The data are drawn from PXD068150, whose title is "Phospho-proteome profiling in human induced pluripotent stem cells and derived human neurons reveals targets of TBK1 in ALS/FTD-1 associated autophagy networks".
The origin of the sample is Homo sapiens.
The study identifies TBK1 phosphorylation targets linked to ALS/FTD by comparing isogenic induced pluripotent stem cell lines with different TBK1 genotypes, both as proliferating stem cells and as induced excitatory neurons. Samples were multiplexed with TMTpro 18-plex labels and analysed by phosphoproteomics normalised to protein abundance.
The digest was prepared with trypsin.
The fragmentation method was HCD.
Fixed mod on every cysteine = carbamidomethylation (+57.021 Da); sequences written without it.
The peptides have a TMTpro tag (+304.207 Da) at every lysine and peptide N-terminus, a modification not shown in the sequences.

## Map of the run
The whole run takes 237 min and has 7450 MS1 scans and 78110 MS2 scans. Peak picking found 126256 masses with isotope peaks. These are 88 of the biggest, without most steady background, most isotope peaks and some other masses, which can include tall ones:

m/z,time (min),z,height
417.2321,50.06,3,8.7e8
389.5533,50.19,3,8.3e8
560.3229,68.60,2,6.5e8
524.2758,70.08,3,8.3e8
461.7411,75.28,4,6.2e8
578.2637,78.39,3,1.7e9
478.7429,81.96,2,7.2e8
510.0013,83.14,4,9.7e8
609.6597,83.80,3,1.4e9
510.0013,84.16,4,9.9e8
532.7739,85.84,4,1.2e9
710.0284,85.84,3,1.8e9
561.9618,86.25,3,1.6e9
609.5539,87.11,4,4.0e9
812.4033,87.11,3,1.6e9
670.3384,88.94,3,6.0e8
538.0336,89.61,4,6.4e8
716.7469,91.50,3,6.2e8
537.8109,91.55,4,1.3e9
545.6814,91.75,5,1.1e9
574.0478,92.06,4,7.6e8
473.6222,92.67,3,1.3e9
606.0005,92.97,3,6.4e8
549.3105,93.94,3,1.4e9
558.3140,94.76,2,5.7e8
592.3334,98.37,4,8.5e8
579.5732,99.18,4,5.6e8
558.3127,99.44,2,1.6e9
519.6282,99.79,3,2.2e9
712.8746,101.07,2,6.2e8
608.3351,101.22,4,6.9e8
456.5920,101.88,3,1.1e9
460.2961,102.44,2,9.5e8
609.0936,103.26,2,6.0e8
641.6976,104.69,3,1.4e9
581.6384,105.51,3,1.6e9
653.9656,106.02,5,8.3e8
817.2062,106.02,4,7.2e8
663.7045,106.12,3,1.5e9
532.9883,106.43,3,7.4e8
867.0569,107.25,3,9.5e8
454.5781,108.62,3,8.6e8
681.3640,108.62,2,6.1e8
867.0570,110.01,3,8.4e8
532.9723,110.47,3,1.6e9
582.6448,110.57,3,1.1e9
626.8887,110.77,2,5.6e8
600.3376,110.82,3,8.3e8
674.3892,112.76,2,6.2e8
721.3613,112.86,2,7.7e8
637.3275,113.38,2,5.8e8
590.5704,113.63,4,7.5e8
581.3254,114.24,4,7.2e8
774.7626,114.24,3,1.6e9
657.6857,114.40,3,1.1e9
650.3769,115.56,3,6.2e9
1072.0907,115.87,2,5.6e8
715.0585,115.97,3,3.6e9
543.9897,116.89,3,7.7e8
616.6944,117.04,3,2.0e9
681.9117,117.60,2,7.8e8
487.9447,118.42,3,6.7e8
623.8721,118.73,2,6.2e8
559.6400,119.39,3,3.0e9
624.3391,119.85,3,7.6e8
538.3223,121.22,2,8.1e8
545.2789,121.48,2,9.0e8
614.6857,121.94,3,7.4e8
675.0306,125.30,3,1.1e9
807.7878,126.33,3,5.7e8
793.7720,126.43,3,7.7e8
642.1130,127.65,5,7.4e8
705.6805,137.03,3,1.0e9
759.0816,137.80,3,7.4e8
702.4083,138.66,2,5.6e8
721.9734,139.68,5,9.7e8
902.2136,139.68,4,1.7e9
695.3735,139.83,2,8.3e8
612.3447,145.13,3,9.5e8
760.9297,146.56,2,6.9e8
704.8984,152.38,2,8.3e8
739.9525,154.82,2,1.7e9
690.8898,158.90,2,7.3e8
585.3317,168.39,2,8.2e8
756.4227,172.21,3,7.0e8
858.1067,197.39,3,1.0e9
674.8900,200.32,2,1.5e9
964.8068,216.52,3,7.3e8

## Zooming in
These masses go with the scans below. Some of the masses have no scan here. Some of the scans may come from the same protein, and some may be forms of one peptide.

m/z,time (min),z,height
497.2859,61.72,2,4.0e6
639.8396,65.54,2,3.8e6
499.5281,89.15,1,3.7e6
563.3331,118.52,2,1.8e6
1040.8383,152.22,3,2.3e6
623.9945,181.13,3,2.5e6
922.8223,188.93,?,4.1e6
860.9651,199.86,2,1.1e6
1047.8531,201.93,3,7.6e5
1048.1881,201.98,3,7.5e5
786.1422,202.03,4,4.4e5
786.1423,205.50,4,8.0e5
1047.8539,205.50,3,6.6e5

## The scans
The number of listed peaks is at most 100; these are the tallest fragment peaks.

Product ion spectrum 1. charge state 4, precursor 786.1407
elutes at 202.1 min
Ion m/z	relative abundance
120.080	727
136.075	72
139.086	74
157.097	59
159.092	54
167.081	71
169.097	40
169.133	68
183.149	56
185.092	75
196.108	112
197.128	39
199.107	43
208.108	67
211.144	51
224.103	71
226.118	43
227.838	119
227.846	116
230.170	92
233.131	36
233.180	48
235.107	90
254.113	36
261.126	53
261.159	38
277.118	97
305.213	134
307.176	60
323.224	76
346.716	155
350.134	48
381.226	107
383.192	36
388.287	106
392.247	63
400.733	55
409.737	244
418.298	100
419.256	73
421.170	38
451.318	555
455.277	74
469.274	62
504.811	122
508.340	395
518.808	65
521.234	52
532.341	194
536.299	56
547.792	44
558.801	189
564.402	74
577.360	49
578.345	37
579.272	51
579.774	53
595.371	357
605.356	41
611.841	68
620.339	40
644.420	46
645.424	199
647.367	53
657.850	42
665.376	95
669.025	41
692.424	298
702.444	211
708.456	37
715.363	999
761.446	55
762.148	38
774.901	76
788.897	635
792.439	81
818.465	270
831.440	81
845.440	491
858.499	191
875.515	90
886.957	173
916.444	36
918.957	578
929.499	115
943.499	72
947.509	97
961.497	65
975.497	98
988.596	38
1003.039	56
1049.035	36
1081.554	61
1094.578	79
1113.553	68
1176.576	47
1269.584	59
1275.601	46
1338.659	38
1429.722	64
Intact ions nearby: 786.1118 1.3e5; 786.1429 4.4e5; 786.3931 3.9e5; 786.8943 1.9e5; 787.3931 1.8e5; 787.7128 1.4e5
Leading candidate: SGSPRPTEPTDFLM(ox)LFEGS(ph)PSGK (prob. 0.99)
Ions assigned:
| m/z | ion |
|---|---|
| 451.318 | y1 +K |
| 508.340 | y2 +G |
| 595.371 | y3 +S |
| 692.424 | y4 +P |
| 346.716 | y4^2+ |
| 916.444 | y6 +GS(ph) |
| 392.247 | b1 +S |
| 536.299 | b3 +GS |
| 558.801 | b8^2+ |
| 657.850 | b10^2+ +PT |
| 1429.722 | b11 +D |
| 715.363 | b11^2+ |
| 788.897 | b12^2+ +F |
| 845.440 | b13^2+ +L |
| 918.957 | b14^2+ +M(ox) |
| 975.497 | b15^2+ +L |
| 1049.035 | b16^2+ +F |
| 1113.553 | b17^2+ +E |
| 577.360 | y3-H2O |
| 578.345 | y3-NH3 |
| 761.446 | y5-H3PO4 |
| 381.226 | y5-H3PO4^2+ |
| 818.465 | y6-H3PO4 |
| 409.737 | y6-H3PO4^2+ |
| 947.509 | y7-H3PO4 |
| 1094.578 | y8-H3PO4 |
| 547.792 | y8-H3PO4^2+ |
| 1176.576 | b19-H3PO4^2+ |
| 157.097 | int(SP-CO) |
| 167.081 | int(SP-H2O) |
| 185.092 | int(SP) |
| 199.107 | int(PT) |
| 233.131 | int(LM(ox)-CO) |
| 261.126 | int(LM(ox)) |
| 261.159 | int(FL) |
| 277.118 | int(FE) |
| 120.080 | imm F |
| 305.213 | tag ion |

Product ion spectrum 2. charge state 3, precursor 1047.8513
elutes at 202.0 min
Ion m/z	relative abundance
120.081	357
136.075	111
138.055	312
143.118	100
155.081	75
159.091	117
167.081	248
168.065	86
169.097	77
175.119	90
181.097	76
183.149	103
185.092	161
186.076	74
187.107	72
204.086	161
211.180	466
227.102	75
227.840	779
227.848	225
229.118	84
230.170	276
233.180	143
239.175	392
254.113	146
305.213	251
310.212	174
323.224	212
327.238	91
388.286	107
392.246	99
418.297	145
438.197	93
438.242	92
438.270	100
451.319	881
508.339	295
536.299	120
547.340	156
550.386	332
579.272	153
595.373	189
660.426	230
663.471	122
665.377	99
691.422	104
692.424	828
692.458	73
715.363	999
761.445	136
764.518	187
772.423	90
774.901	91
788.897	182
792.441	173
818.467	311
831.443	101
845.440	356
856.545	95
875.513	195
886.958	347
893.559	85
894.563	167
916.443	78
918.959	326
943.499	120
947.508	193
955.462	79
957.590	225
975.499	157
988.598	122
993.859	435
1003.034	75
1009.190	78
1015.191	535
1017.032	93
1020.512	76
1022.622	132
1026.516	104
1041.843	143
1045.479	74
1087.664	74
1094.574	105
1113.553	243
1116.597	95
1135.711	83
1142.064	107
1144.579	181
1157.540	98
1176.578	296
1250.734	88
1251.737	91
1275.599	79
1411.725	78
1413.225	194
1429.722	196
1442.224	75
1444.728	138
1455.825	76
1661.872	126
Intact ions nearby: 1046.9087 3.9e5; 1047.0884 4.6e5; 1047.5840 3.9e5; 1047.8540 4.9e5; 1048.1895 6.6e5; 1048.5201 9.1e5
The same neutral mass as scan 1, at another charge and at about the same time. Recurring here: scan 1's b14^2+, b15^2+, b17^2+, y1, y2, y3, y4 and y6.
Leading candidate: SGSPRPTEPTDFLM(ox)LFEGS(ph)PSGK (prob. 0.99)
Ions assigned:
| m/z | ion |
|---|---|
| 451.319 | y1 +K |
| 508.339 | y2 +G |
| 595.373 | y3 +S |
| 692.424 | y4 +P |
| 916.443 | y6 +GS(ph) |
| 1045.479 | y7 +E |
| 392.246 | b1 +S |
| 536.299 | b3 +GS |
| 1116.597 | b8 |
| 1429.722 | b11 +PTD |
| 715.363 | b11^2+ |
| 788.897 | b12^2+ +F |
| 845.440 | b13^2+ +L |
| 918.959 | b14^2+ +M(ox) |
| 975.499 | b15^2+ +L |
| 1113.553 | b17^2+ +FE |
| 1142.064 | b18^2+ +G |
| 761.445 | y5-H3PO4 |
| 818.467 | y6-H3PO4 |
| 947.508 | y7-H3PO4 |
| 1094.574 | y8-H3PO4 |
| 772.423 | b5-NH3 |
| 1176.578 | b19-H3PO4^2+ |
| 1015.191 | parent-H3PO4^3+ |
| 1026.516 | parent-CH4SO^3+ |
| 1041.843 | parent-H2O^3+ |
| 438.242 | int(SPRP) |
| 120.081 | imm F |
| 305.213 | tag ion |

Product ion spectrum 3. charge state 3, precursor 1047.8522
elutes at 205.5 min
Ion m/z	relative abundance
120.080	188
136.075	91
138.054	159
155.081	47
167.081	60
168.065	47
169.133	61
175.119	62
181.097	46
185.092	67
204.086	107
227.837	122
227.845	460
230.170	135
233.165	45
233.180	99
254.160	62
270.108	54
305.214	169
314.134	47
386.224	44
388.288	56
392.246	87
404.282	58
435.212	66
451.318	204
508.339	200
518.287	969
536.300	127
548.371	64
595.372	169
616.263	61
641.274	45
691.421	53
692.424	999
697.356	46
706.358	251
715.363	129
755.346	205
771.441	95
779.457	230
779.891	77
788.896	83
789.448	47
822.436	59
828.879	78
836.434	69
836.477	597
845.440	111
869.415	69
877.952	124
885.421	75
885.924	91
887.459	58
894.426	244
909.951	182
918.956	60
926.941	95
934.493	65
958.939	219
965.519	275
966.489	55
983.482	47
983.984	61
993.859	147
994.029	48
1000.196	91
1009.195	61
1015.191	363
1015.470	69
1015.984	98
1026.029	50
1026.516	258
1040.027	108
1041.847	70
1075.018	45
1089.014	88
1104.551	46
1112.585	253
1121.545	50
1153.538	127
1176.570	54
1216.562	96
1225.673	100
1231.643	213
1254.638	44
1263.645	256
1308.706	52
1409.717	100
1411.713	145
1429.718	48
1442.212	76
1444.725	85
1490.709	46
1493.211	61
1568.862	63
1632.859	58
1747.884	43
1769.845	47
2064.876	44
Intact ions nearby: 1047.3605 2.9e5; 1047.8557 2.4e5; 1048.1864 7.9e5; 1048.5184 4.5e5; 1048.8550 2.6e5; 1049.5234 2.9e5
The same neutral mass as scan 1, in a different charge state, but 3 min later. A modification may sit on another residue here, which would move the fragments between the two sites. Recurring here: that scan's b1, y1, y2, y3 and y4.
Leading candidate: SGS(ph)PRPTEPTDFLM(ox)LFEGSPSGK (prob. 0.98)
Ions assigned:
| m/z | ion |
|---|---|
| 451.318 | y1 +K |
| 508.339 | y2 +G |
| 595.372 | y3 +S |
| 692.424 | y4 +P |
| 779.457 | y5 +S |
| 836.477 | y6 +G |
| 965.519 | y7 +E |
| 1112.585 | y8 +F |
| 1225.673 | y9 +L |
| 1632.859 | y12 +FLM(ox) |
| 1747.884 | y13 +D |
| 1263.645 | y20^2+ |
| 392.246 | b1 +S |
| 616.263 | b3 +GS(ph) |
| 869.415 | b5 +PR |
| 435.212 | b5^2+ |
| 755.346 | b11^2+ |
| 828.879 | b12^2+ +F |
| 1769.845 | b13 +L |
| 885.421 | b13^2+ |
| 958.939 | b14^2+ +M(ox) |
| 1089.014 | b16^2+ +LF |
| 1153.538 | b17^2+ +E |
| 1308.706 | y10-CH4SO |
| 1568.862 | y12-CH4SO |
| 1231.643 | y20-CH4SO^2+ |
| 1254.638 | y20-H2O^2+ |
| 518.287 | b3-H3PO4 |
| 771.441 | b5-H3PO4 |
| 386.224 | b5-H3PO4^2+ |
| 1411.713 | b11-H3PO4 |
| 706.358 | b11-H3PO4^2+ |
| 779.891 | b12-H3PO4^2+ |
| 836.434 | b13-H3PO4^2+ |
| 909.951 | b14-H3PO4^2+ |
| 1040.027 | b16-H3PO4^2+ |
| 1104.551 | b17-H3PO4^2+ |
| 1176.570 | b19-H3PO4^2+ |
| 1216.562 | b19-H2O^2+ |
| 1015.191 | parent-H3PO4^3+ |
| 1026.516 | parent-CH4SO^3+ |
| 1041.847 | parent-H2O^3+ |
| 167.081 | int(SP-H2O) |
| 185.092 | int(SP) |
| 254.160 | int(PR) |
| 314.134 | int(PTD) |
| 641.274 | int(PTEPTD) |
| 120.080 | imm F |
| 305.214 | tag ion |
| 885.924 | b13^2+ iso1 |

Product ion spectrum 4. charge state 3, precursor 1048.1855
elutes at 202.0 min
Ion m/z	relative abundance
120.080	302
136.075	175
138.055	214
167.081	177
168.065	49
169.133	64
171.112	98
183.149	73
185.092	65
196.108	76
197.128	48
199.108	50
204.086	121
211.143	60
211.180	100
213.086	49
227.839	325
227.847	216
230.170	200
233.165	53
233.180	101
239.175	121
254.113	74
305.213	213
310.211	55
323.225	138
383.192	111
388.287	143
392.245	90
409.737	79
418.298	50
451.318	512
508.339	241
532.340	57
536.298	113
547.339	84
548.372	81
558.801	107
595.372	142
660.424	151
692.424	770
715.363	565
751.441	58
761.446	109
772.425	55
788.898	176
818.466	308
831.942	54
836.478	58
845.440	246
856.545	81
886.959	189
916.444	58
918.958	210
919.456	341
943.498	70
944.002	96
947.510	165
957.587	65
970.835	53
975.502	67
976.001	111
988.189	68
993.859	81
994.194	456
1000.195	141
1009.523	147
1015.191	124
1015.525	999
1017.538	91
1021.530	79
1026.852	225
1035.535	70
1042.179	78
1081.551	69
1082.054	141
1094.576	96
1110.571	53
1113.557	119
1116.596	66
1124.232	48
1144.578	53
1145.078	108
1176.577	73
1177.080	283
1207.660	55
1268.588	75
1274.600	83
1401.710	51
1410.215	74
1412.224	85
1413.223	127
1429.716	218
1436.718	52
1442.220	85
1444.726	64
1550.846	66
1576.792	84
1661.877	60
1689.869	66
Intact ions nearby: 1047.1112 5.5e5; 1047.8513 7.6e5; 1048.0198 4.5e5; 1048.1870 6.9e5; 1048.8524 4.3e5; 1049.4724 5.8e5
Leading candidate: SGSPRPTEPTDFLM(ox)LFEGS(ph)PSGK via the M+1 peak (prob. 0.99)
Ions assigned:
| m/z | ion |
|---|---|
| 451.318 | y1 +K |
| 508.339 | y2 +G |
| 595.372 | y3 +S |
| 692.424 | y4 +P |
| 916.444 | y6 +GS(ph) |
| 392.245 | b1 +S |
| 536.298 | b3 +GS |
| 1116.596 | b8 |
| 558.801 | b8^2+ |
| 1429.716 | b11 +PTD |
| 715.363 | b11^2+ |
| 1576.792 | b12 +F |
| 788.898 | b12^2+ |
| 1689.869 | b13 +L |
| 845.440 | b13^2+ |
| 918.958 | b14^2+ +M(ox) |
| 975.502 | b15^2+ +L |
| 1113.557 | b17^2+ +FE |
| 761.446 | y5-H3PO4 |
| 818.466 | y6-H3PO4 |
| 409.737 | y6-H3PO4^2+ |
| 947.510 | y7-H3PO4 |
| 1094.576 | y8-H3PO4 |
| 1207.660 | y9-H3PO4 |
| 772.425 | b5-NH3 |
| 1176.577 | b19-H3PO4^2+ |
| 1661.877 | a13 |
| 1015.191 | parent-H3PO4^3+ |
| 1042.179 | parent-NH3^3+ |
| 120.080 | imm F |
| 305.213 | tag ion |
| 919.456 | b14^2+ iso1 |
| 976.001 | b15^2+ iso1 |
| 1015.525 | parent-H3PO4^3+ iso1 |
| 1177.080 | b19-H3PO4^2+ iso1 |

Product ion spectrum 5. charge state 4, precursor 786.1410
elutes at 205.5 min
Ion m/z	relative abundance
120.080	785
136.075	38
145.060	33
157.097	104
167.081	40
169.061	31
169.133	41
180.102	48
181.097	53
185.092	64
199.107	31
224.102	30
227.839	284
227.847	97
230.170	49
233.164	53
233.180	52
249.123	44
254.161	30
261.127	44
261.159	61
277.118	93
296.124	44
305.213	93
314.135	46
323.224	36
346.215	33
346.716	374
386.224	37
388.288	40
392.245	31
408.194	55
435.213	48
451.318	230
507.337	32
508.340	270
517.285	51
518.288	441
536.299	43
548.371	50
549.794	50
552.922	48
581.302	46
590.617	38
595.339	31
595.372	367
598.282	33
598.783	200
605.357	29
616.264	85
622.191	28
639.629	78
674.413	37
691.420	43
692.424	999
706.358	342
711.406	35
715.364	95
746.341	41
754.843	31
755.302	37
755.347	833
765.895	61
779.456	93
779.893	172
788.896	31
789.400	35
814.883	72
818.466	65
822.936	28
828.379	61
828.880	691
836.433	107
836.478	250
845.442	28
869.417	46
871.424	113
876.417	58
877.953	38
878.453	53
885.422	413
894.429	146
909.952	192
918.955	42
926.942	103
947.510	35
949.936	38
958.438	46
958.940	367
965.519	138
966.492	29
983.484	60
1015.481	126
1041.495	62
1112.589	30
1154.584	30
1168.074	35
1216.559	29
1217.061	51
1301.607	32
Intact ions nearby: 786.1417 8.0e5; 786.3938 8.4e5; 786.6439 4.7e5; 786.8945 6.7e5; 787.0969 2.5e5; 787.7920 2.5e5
The same neutral mass as scan 3, in a different charge state and at about the same time. Shared peaks include that scan's y1, y2, y3, y4, y5, y6, y7 and y8.
Leading candidate: SGS(ph)PRPTEPTDFLM(ox)LFEGSPSGK (prob. 0.98)
Ions assigned:
| m/z | ion |
|---|---|
| 451.318 | y1 +K |
| 508.340 | y2 +G |
| 595.372 | y3 +S |
| 692.424 | y4 +P |
| 346.716 | y4^2+ |
| 779.456 | y5 +S |
| 836.478 | y6 +G |
| 965.519 | y7 +E |
| 1112.589 | y8 +F |
| 392.245 | b1 +S |
| 616.264 | b3 +GS(ph) |
| 869.417 | b5 +PR |
| 435.213 | b5^2+ |
| 598.783 | b8^2+ +PTE |
| 755.347 | b11^2+ +PTD |
| 828.880 | b12^2+ +F |
| 885.422 | b13^2+ +L |
| 958.940 | b14^2+ +M(ox) |
| 1015.481 | b15^2+ +L |
| 674.413 | y4-H2O |
| 818.466 | y6-H2O |
| 947.510 | y7-H2O |
| 518.288 | b3-H3PO4 |
| 386.224 | b5-H3PO4^2+ |
| 549.794 | b8-H3PO4^2+ |
| 706.358 | b11-H3PO4^2+ |
| 746.341 | b11-H2O^2+ |
| 779.893 | b12-H3PO4^2+ |
| 836.433 | b13-H3PO4^2+ |
| 876.417 | b13-H2O^2+ |
| 909.952 | b14-H3PO4^2+ |
| 949.936 | b14-H2O^2+ |
| 1216.559 | b19-H2O^2+ |
| 1217.061 | b19-NH3^2+ |
| 145.060 | int(GS) |
| 157.097 | int(SP-CO) |
| 167.081 | int(SP-H2O) |
| 181.097 | int(PT-H2O) |
| 185.092 | int(SP) |
| 199.107 | int(PT) |
| 233.164 | int(FL-CO) |
| 249.123 | int(FE-CO) |
| 254.161 | int(PR) |
| 261.127 | int(LM(ox)) |
| 261.159 | int(FL) |
| 277.118 | int(FE) |
| 296.124 | int(PTD-H2O) |
| 314.135 | int(PTD) |
| 408.194 | int(FLM(ox)) |
| 581.302 | int(PRPTE) |
| 120.080 | imm F |
| 305.213 | tag ion |

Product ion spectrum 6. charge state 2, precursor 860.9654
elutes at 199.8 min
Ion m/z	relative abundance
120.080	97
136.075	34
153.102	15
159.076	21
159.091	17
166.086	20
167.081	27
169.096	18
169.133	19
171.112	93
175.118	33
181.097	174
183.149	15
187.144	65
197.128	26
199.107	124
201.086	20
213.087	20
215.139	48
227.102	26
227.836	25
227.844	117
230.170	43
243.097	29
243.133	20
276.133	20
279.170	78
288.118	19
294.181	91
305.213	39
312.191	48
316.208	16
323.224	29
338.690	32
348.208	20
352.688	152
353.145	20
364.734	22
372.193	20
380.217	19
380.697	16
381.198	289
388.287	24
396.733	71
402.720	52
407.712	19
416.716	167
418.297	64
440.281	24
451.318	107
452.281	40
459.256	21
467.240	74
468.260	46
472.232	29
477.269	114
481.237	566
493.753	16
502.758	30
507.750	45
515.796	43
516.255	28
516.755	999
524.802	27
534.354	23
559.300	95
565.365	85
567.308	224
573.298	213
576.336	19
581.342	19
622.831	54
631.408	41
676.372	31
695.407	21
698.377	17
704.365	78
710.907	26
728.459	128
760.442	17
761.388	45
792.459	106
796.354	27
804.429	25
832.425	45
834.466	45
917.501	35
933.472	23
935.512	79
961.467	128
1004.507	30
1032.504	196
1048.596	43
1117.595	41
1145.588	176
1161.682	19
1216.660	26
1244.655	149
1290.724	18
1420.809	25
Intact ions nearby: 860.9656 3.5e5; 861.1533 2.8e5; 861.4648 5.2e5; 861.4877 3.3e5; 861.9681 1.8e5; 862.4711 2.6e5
Leading candidate: FDHGAEAIVPTLF (prob. 0.99)
Ions assigned:
| m/z | ion |
|---|---|
| 166.086 | y1 +F |
| 279.170 | y2 +L |
| 380.217 | y3 +T |
| 477.269 | y4 +P |
| 576.336 | y5 +V |
| 452.281 | b1 +F |
| 567.308 | b2 +D |
| 704.365 | b3 +H |
| 761.388 | b4 +G |
| 832.425 | b5 +A |
| 961.467 | b6 +E |
| 481.237 | b6^2+ |
| 1032.504 | b7 +A |
| 516.755 | b7^2+ |
| 1145.588 | b8 +I |
| 573.298 | b8^2+ |
| 1244.655 | b9 +V |
| 622.831 | b9^2+ |
| 459.256 | y4-H2O |
| 472.232 | b6-H2O^2+ |
| 507.750 | b7-H2O^2+ |
| 676.372 | a3 |
| 804.429 | a5 |
| 933.472 | a6 |
| 1004.507 | a7 |
| 1117.595 | a8 |
| 1216.660 | a9 |
| 169.133 | int(VP-CO) |
| 171.112 | int(PT-CO) |
| 181.097 | int(PT-H2O) |
| 187.144 | int(TL-CO) |
| 197.128 | int(VP) |
| 199.107 | int(PT) |
| 201.086 | int(AE) |
| 215.139 | int(TL) |
| 294.181 | int(PTL-H2O) |
| 312.191 | int(PTL) |
| 120.080 | imm F |
| 305.213 | tag ion |

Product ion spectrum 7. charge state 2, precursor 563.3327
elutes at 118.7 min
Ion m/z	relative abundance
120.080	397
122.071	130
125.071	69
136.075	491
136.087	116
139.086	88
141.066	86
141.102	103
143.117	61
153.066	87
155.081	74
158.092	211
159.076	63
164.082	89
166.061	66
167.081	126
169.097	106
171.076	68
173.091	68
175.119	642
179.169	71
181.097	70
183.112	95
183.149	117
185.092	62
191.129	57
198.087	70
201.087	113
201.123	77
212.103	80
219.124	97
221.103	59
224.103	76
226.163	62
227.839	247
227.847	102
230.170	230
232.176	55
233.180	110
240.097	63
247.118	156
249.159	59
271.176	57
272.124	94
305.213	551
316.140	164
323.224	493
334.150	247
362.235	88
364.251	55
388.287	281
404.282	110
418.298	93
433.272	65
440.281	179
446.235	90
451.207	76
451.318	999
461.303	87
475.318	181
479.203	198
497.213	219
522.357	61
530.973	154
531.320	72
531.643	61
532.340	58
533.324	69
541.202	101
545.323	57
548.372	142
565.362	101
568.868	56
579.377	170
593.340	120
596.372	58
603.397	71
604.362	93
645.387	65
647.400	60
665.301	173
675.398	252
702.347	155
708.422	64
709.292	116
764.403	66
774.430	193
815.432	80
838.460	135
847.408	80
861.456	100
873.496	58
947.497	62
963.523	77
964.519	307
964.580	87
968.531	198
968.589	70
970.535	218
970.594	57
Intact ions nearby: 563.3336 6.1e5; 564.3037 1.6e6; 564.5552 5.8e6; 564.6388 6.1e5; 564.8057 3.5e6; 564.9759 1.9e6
Leading candidate: VEAAYLR (prob. 0.95)
Ions assigned:
| m/z | ion |
|---|---|
| 175.119 | y1 +R |
| 593.340 | y5 |
| 404.282 | b1 +V |
| 533.324 | b2 +E |
| 604.362 | b3 +A |
| 675.398 | b4 +A |
| 838.460 | b5 +Y |
| 158.092 | y1-NH3 |
| 271.176 | y2-NH3 |
| 647.400 | a4 |
| 136.075 | imm Y |
| 305.213 | tag ion |

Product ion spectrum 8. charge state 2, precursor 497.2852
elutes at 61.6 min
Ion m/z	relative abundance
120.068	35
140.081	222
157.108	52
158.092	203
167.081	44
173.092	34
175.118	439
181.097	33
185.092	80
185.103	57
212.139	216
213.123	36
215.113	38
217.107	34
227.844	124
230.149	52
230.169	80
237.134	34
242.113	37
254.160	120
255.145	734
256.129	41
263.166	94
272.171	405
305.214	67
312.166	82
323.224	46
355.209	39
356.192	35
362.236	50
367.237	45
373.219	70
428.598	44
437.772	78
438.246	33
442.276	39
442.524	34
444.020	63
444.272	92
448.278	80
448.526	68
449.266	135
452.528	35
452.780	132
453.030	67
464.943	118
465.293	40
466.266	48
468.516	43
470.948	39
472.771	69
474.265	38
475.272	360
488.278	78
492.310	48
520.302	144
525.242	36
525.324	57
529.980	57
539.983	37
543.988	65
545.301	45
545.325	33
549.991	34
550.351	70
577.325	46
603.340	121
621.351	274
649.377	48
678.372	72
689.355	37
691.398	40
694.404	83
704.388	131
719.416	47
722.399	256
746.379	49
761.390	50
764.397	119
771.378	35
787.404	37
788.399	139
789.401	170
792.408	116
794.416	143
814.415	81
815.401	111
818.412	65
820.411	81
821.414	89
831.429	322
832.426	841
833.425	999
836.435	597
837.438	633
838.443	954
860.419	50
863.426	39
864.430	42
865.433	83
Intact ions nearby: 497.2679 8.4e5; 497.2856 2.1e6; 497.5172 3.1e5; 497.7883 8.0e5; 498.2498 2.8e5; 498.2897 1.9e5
Leading candidate: GSATTPR (prob. 0.99)
Ions assigned:
| m/z | ion |
|---|---|
| 175.118 | y1 +R |
| 272.171 | y2 +P |
| 373.219 | y3 +T |
| 474.265 | y4 +T |
| 545.301 | y5 +A |
| 362.236 | b1 +G |
| 449.266 | b2 +S |
| 520.302 | b3 +A |
| 621.351 | b4 +T |
| 722.399 | b5 +T |
| 157.108 | y1-H2O |
| 158.092 | y1-NH3 |
| 254.160 | y2-H2O |
| 255.145 | y2-NH3 |
| 355.209 | y3-H2O |
| 356.192 | y3-NH3 |
| 603.340 | b4-H2O |
| 704.388 | b5-H2O |
| 492.310 | a3 |
| 694.404 | a5 |
| 488.278 | parent-H2O^2+ |
| 305.214 | tag ion |

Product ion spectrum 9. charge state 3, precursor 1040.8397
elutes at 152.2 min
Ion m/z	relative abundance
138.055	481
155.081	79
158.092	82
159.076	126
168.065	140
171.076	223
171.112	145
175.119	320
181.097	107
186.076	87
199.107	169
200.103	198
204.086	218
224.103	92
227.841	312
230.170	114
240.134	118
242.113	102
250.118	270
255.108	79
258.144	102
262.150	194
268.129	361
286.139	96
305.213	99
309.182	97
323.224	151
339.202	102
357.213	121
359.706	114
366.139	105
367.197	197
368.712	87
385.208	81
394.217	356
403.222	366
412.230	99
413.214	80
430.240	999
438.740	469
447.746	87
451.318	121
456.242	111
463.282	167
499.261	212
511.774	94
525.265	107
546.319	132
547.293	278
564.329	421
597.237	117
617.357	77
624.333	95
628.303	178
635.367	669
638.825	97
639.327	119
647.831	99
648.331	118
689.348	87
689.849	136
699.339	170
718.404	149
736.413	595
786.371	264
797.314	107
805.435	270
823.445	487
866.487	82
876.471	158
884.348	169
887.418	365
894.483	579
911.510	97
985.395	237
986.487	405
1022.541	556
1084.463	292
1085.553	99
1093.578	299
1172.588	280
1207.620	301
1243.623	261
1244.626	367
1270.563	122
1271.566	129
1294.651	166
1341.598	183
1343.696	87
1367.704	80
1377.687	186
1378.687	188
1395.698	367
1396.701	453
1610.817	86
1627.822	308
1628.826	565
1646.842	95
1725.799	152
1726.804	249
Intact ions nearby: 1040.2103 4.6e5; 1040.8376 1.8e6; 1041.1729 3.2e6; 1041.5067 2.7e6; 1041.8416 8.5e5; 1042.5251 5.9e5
Leading candidate: GTTATSAQANSTPTSVASVVTSAES(ph)PASR (prob. 0.99)
Ions assigned:
| m/z | ion |
|---|---|
| 175.119 | y1 +R |
| 262.150 | y2 +S |
| 430.240 | y4 +PA |
| 597.237 | y5 +S(ph) |
| 797.314 | y7 +AE |
| 884.348 | y8 +S |
| 985.395 | y9 +T |
| 1084.463 | y10 +V |
| 1270.563 | y12 +SV |
| 1341.598 | y13 +A |
| 1725.799 | y17 |
| 463.282 | b2 +GT |
| 564.329 | b3 +T |
| 635.367 | b4 +A |
| 736.413 | b5 +T |
| 823.445 | b6 +S |
| 894.483 | b7 +A |
| 1022.541 | b8 +Q |
| 1093.578 | b9 +A |
| 1207.620 | b10 +N |
| 1294.651 | b11 +S |
| 1395.698 | b12 +T |
| 158.092 | y1-NH3 |
| 412.230 | y4-H2O |
| 413.214 | y4-NH3 |
| 499.261 | y5-H3PO4 |
| 628.303 | y6-H3PO4 |
| 699.339 | y7-H3PO4 |
| 786.371 | y8-H3PO4 |
| 887.418 | y9-H3PO4 |
| 986.487 | y10-H3PO4 |
| 1085.553 | y11-H3PO4 |
| 1172.588 | y12-H3PO4 |
| 1243.623 | y13-H3PO4 |
| 1627.822 | y17-H3PO4 |
| 546.319 | b3-H2O |
| 617.357 | b4-H2O |
| 718.404 | b5-H2O |
| 805.435 | b6-H2O |
| 876.471 | b7-H2O |
| 1377.687 | b12-H2O |
| 866.487 | a7 |
| 1367.704 | a12 |
| 159.076 | int(SA) |
| 171.112 | int(VA) |
| 181.097 | int(TP-H2O) |
| 199.107 | int(TP) |
| 200.103 | int(AQ) |
| 240.134 | int(SVA-H2O) |
| 258.144 | int(SVA) |
| 268.129 | int(STP-H2O) |
| 286.139 | int(STP) |
| 357.213 | int(VASV) |
| 385.208 | int(PTSV) |
| 456.242 | int(PTSVA) |
| 305.213 | tag ion |
| 1244.626 | y13-H3PO4 iso1 |
| 1271.566 | y12 iso1 |
| 1378.687 | b12-H2O iso1 |
| 1396.701 | b12 iso1 |
| 1628.826 | y17-H3PO4 iso1 |
| 1726.804 | y17 iso1 |

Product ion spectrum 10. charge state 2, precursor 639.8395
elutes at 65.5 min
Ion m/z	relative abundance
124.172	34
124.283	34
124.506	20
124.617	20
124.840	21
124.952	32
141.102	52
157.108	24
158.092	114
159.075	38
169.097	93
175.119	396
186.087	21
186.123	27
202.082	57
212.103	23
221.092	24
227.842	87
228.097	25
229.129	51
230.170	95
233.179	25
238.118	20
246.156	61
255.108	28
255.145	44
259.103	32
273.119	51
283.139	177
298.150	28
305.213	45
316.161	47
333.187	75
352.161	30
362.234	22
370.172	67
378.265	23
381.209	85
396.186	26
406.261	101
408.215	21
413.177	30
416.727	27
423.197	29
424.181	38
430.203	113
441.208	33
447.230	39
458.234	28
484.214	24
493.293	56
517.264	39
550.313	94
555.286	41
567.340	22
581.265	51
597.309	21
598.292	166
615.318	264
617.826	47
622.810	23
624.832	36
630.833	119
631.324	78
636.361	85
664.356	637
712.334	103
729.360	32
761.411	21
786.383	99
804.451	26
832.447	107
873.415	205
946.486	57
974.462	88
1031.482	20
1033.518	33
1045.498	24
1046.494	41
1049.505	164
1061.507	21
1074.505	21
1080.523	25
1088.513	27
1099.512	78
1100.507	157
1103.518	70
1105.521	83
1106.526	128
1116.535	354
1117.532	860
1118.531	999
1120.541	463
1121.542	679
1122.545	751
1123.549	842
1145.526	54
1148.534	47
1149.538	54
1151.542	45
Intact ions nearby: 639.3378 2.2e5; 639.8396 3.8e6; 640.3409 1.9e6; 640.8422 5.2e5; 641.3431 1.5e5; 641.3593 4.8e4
Leading candidate: TSGNPANSAR (prob. 0.99)
Ions assigned:
| m/z | ion |
|---|---|
| 175.119 | y1 +R |
| 246.156 | y2 +A |
| 333.187 | y3 +S |
| 447.230 | y4 +N |
| 615.318 | y6 +PA |
| 729.360 | y7 +N |
| 786.383 | y8 +G |
| 873.415 | y9 +S |
| 406.261 | b1 +T |
| 493.293 | b2 +S |
| 550.313 | b3 +G |
| 664.356 | b4 +N |
| 761.411 | b5 +P |
| 832.447 | b6 +A |
| 946.486 | b7 +N |
| 1033.518 | b8 +S |
| 157.108 | y1-H2O |
| 158.092 | y1-NH3 |
| 229.129 | y2-NH3 |
| 316.161 | y3-NH3 |
| 430.203 | y4-NH3 |
| 597.309 | y6-H2O |
| 598.292 | y6-NH3 |
| 712.334 | y7-NH3 |
| 378.265 | a1 |
| 636.361 | a4 |
| 804.451 | a6 |
| 630.833 | parent-H2O^2+ |
| 631.324 | parent-NH3^2+ |
| 255.108 | int(ANS-H2O) |
| 259.103 | int(SGN) |
| 273.119 | int(ANS) |
| 283.139 | int(NPA) |
| 370.172 | int(PANS) |
| 441.208 | int(PANSA) |
| 305.213 | tag ion |

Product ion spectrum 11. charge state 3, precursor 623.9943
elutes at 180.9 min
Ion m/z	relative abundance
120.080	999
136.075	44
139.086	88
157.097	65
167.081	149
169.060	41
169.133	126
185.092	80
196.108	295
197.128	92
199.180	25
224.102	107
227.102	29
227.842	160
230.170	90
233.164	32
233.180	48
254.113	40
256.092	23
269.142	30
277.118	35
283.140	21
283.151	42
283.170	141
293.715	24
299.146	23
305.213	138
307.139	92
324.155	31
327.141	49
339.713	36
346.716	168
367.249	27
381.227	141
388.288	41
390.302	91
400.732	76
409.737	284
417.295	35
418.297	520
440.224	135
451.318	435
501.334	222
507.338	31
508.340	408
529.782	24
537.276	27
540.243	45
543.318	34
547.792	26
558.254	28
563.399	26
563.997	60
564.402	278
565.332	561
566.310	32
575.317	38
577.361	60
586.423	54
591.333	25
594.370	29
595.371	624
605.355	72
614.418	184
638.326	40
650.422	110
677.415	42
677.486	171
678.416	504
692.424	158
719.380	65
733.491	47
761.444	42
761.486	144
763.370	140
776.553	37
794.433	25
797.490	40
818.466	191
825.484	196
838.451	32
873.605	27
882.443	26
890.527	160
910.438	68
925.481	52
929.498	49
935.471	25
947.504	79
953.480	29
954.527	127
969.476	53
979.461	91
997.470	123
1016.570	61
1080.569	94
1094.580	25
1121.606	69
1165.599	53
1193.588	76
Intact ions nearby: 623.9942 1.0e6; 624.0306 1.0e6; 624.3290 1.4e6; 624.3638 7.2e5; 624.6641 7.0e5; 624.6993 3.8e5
Relative to scan 2, the neutral mass is about 1271.57 Da lighter. The peaks in common include that scan's y1, y2, y3 and y4.
Leading candidate: LM(ox)LFEGS(ph)PSGK (prob. 0.99)
Ions assigned:
| m/z | ion |
|---|---|
| 451.318 | y1 +K |
| 508.340 | y2 +G |
| 595.371 | y3 +S |
| 692.424 | y4 +P |
| 346.716 | y4^2+ |
| 418.297 | b1 +L |
| 565.332 | b2 +M(ox) |
| 678.416 | b3 +L |
| 825.484 | b4 +F |
| 954.527 | b5 +E |
| 577.361 | y3-H2O |
| 761.444 | y5-H3PO4 |
| 381.227 | y5-H3PO4^2+ |
| 818.466 | y6-H3PO4 |
| 409.737 | y6-H3PO4^2+ |
| 947.504 | y7-H3PO4 |
| 1094.580 | y8-H3PO4 |
| 547.792 | y8-H3PO4^2+ |
| 501.334 | b2-CH4SO |
| 614.418 | b3-CH4SO |
| 761.486 | b4-CH4SO |
| 890.527 | b5-CH4SO |
| 1080.569 | b7-H3PO4 |
| 390.302 | a1 |
| 650.422 | a3 |
| 797.490 | a4 |
| 591.333 | parent-H3PO4^3+ |
| 157.097 | int(PS-CO) |
| 167.081 | int(PS-H2O) |
| 185.092 | int(PS) |
| 277.118 | int(FE) |
| 120.080 | imm F |
| 305.213 | tag ion |

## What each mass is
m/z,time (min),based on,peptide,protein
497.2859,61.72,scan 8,GSATTPR,GATAD2A
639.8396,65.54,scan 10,TSGNPANSAR,CLASP2
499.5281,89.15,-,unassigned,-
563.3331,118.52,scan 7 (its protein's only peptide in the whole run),VEAAYLR,GGT7 (rests on one peptide)
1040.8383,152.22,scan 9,GTTATSAQANSTPTSVASVVTSAES(ph)PASR,GATAD2A
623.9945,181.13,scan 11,LM(ox)LFEGS(ph)PSGK,CEP131
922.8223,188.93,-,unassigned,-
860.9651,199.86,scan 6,FDHGAEAIVPTLF,CLASP2
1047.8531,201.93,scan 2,SGSPRPTEPTDFLM(ox)LFEGS(ph)PSGK,CEP131
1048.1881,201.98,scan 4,SGSPRPTEPTDFLM(ox)LFEGS(ph)PSGK via the M+1 peak,CEP131
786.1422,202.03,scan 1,SGSPRPTEPTDFLM(ox)LFEGS(ph)PSGK,CEP131
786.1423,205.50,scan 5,SGS(ph)PRPTEPTDFLM(ox)LFEGSPSGK,CEP131
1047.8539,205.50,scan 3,SGS(ph)PRPTEPTDFLM(ox)LFEGSPSGK,CEP131

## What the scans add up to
- Scans 1, 2, 3, 4, 5 and 11: 2 peptides of Centrosomal protein of 131 kDa (CEP131, Q9UPN4). These scans cover residues 87-109 of its 1083 residues.
- Scans 6 and 10: 2 peptides of CLIP-associating protein 2 (CLASP2, O75122). These scans cover residues 34-43 and 171-183 of its 1294 residues.
- Scans 8 and 9: 2 peptides of Transcriptional repressor p66-alpha (GATAD2A, Q86YP4). These scans cover residues 316-344 and 533-539 of its 633 residues.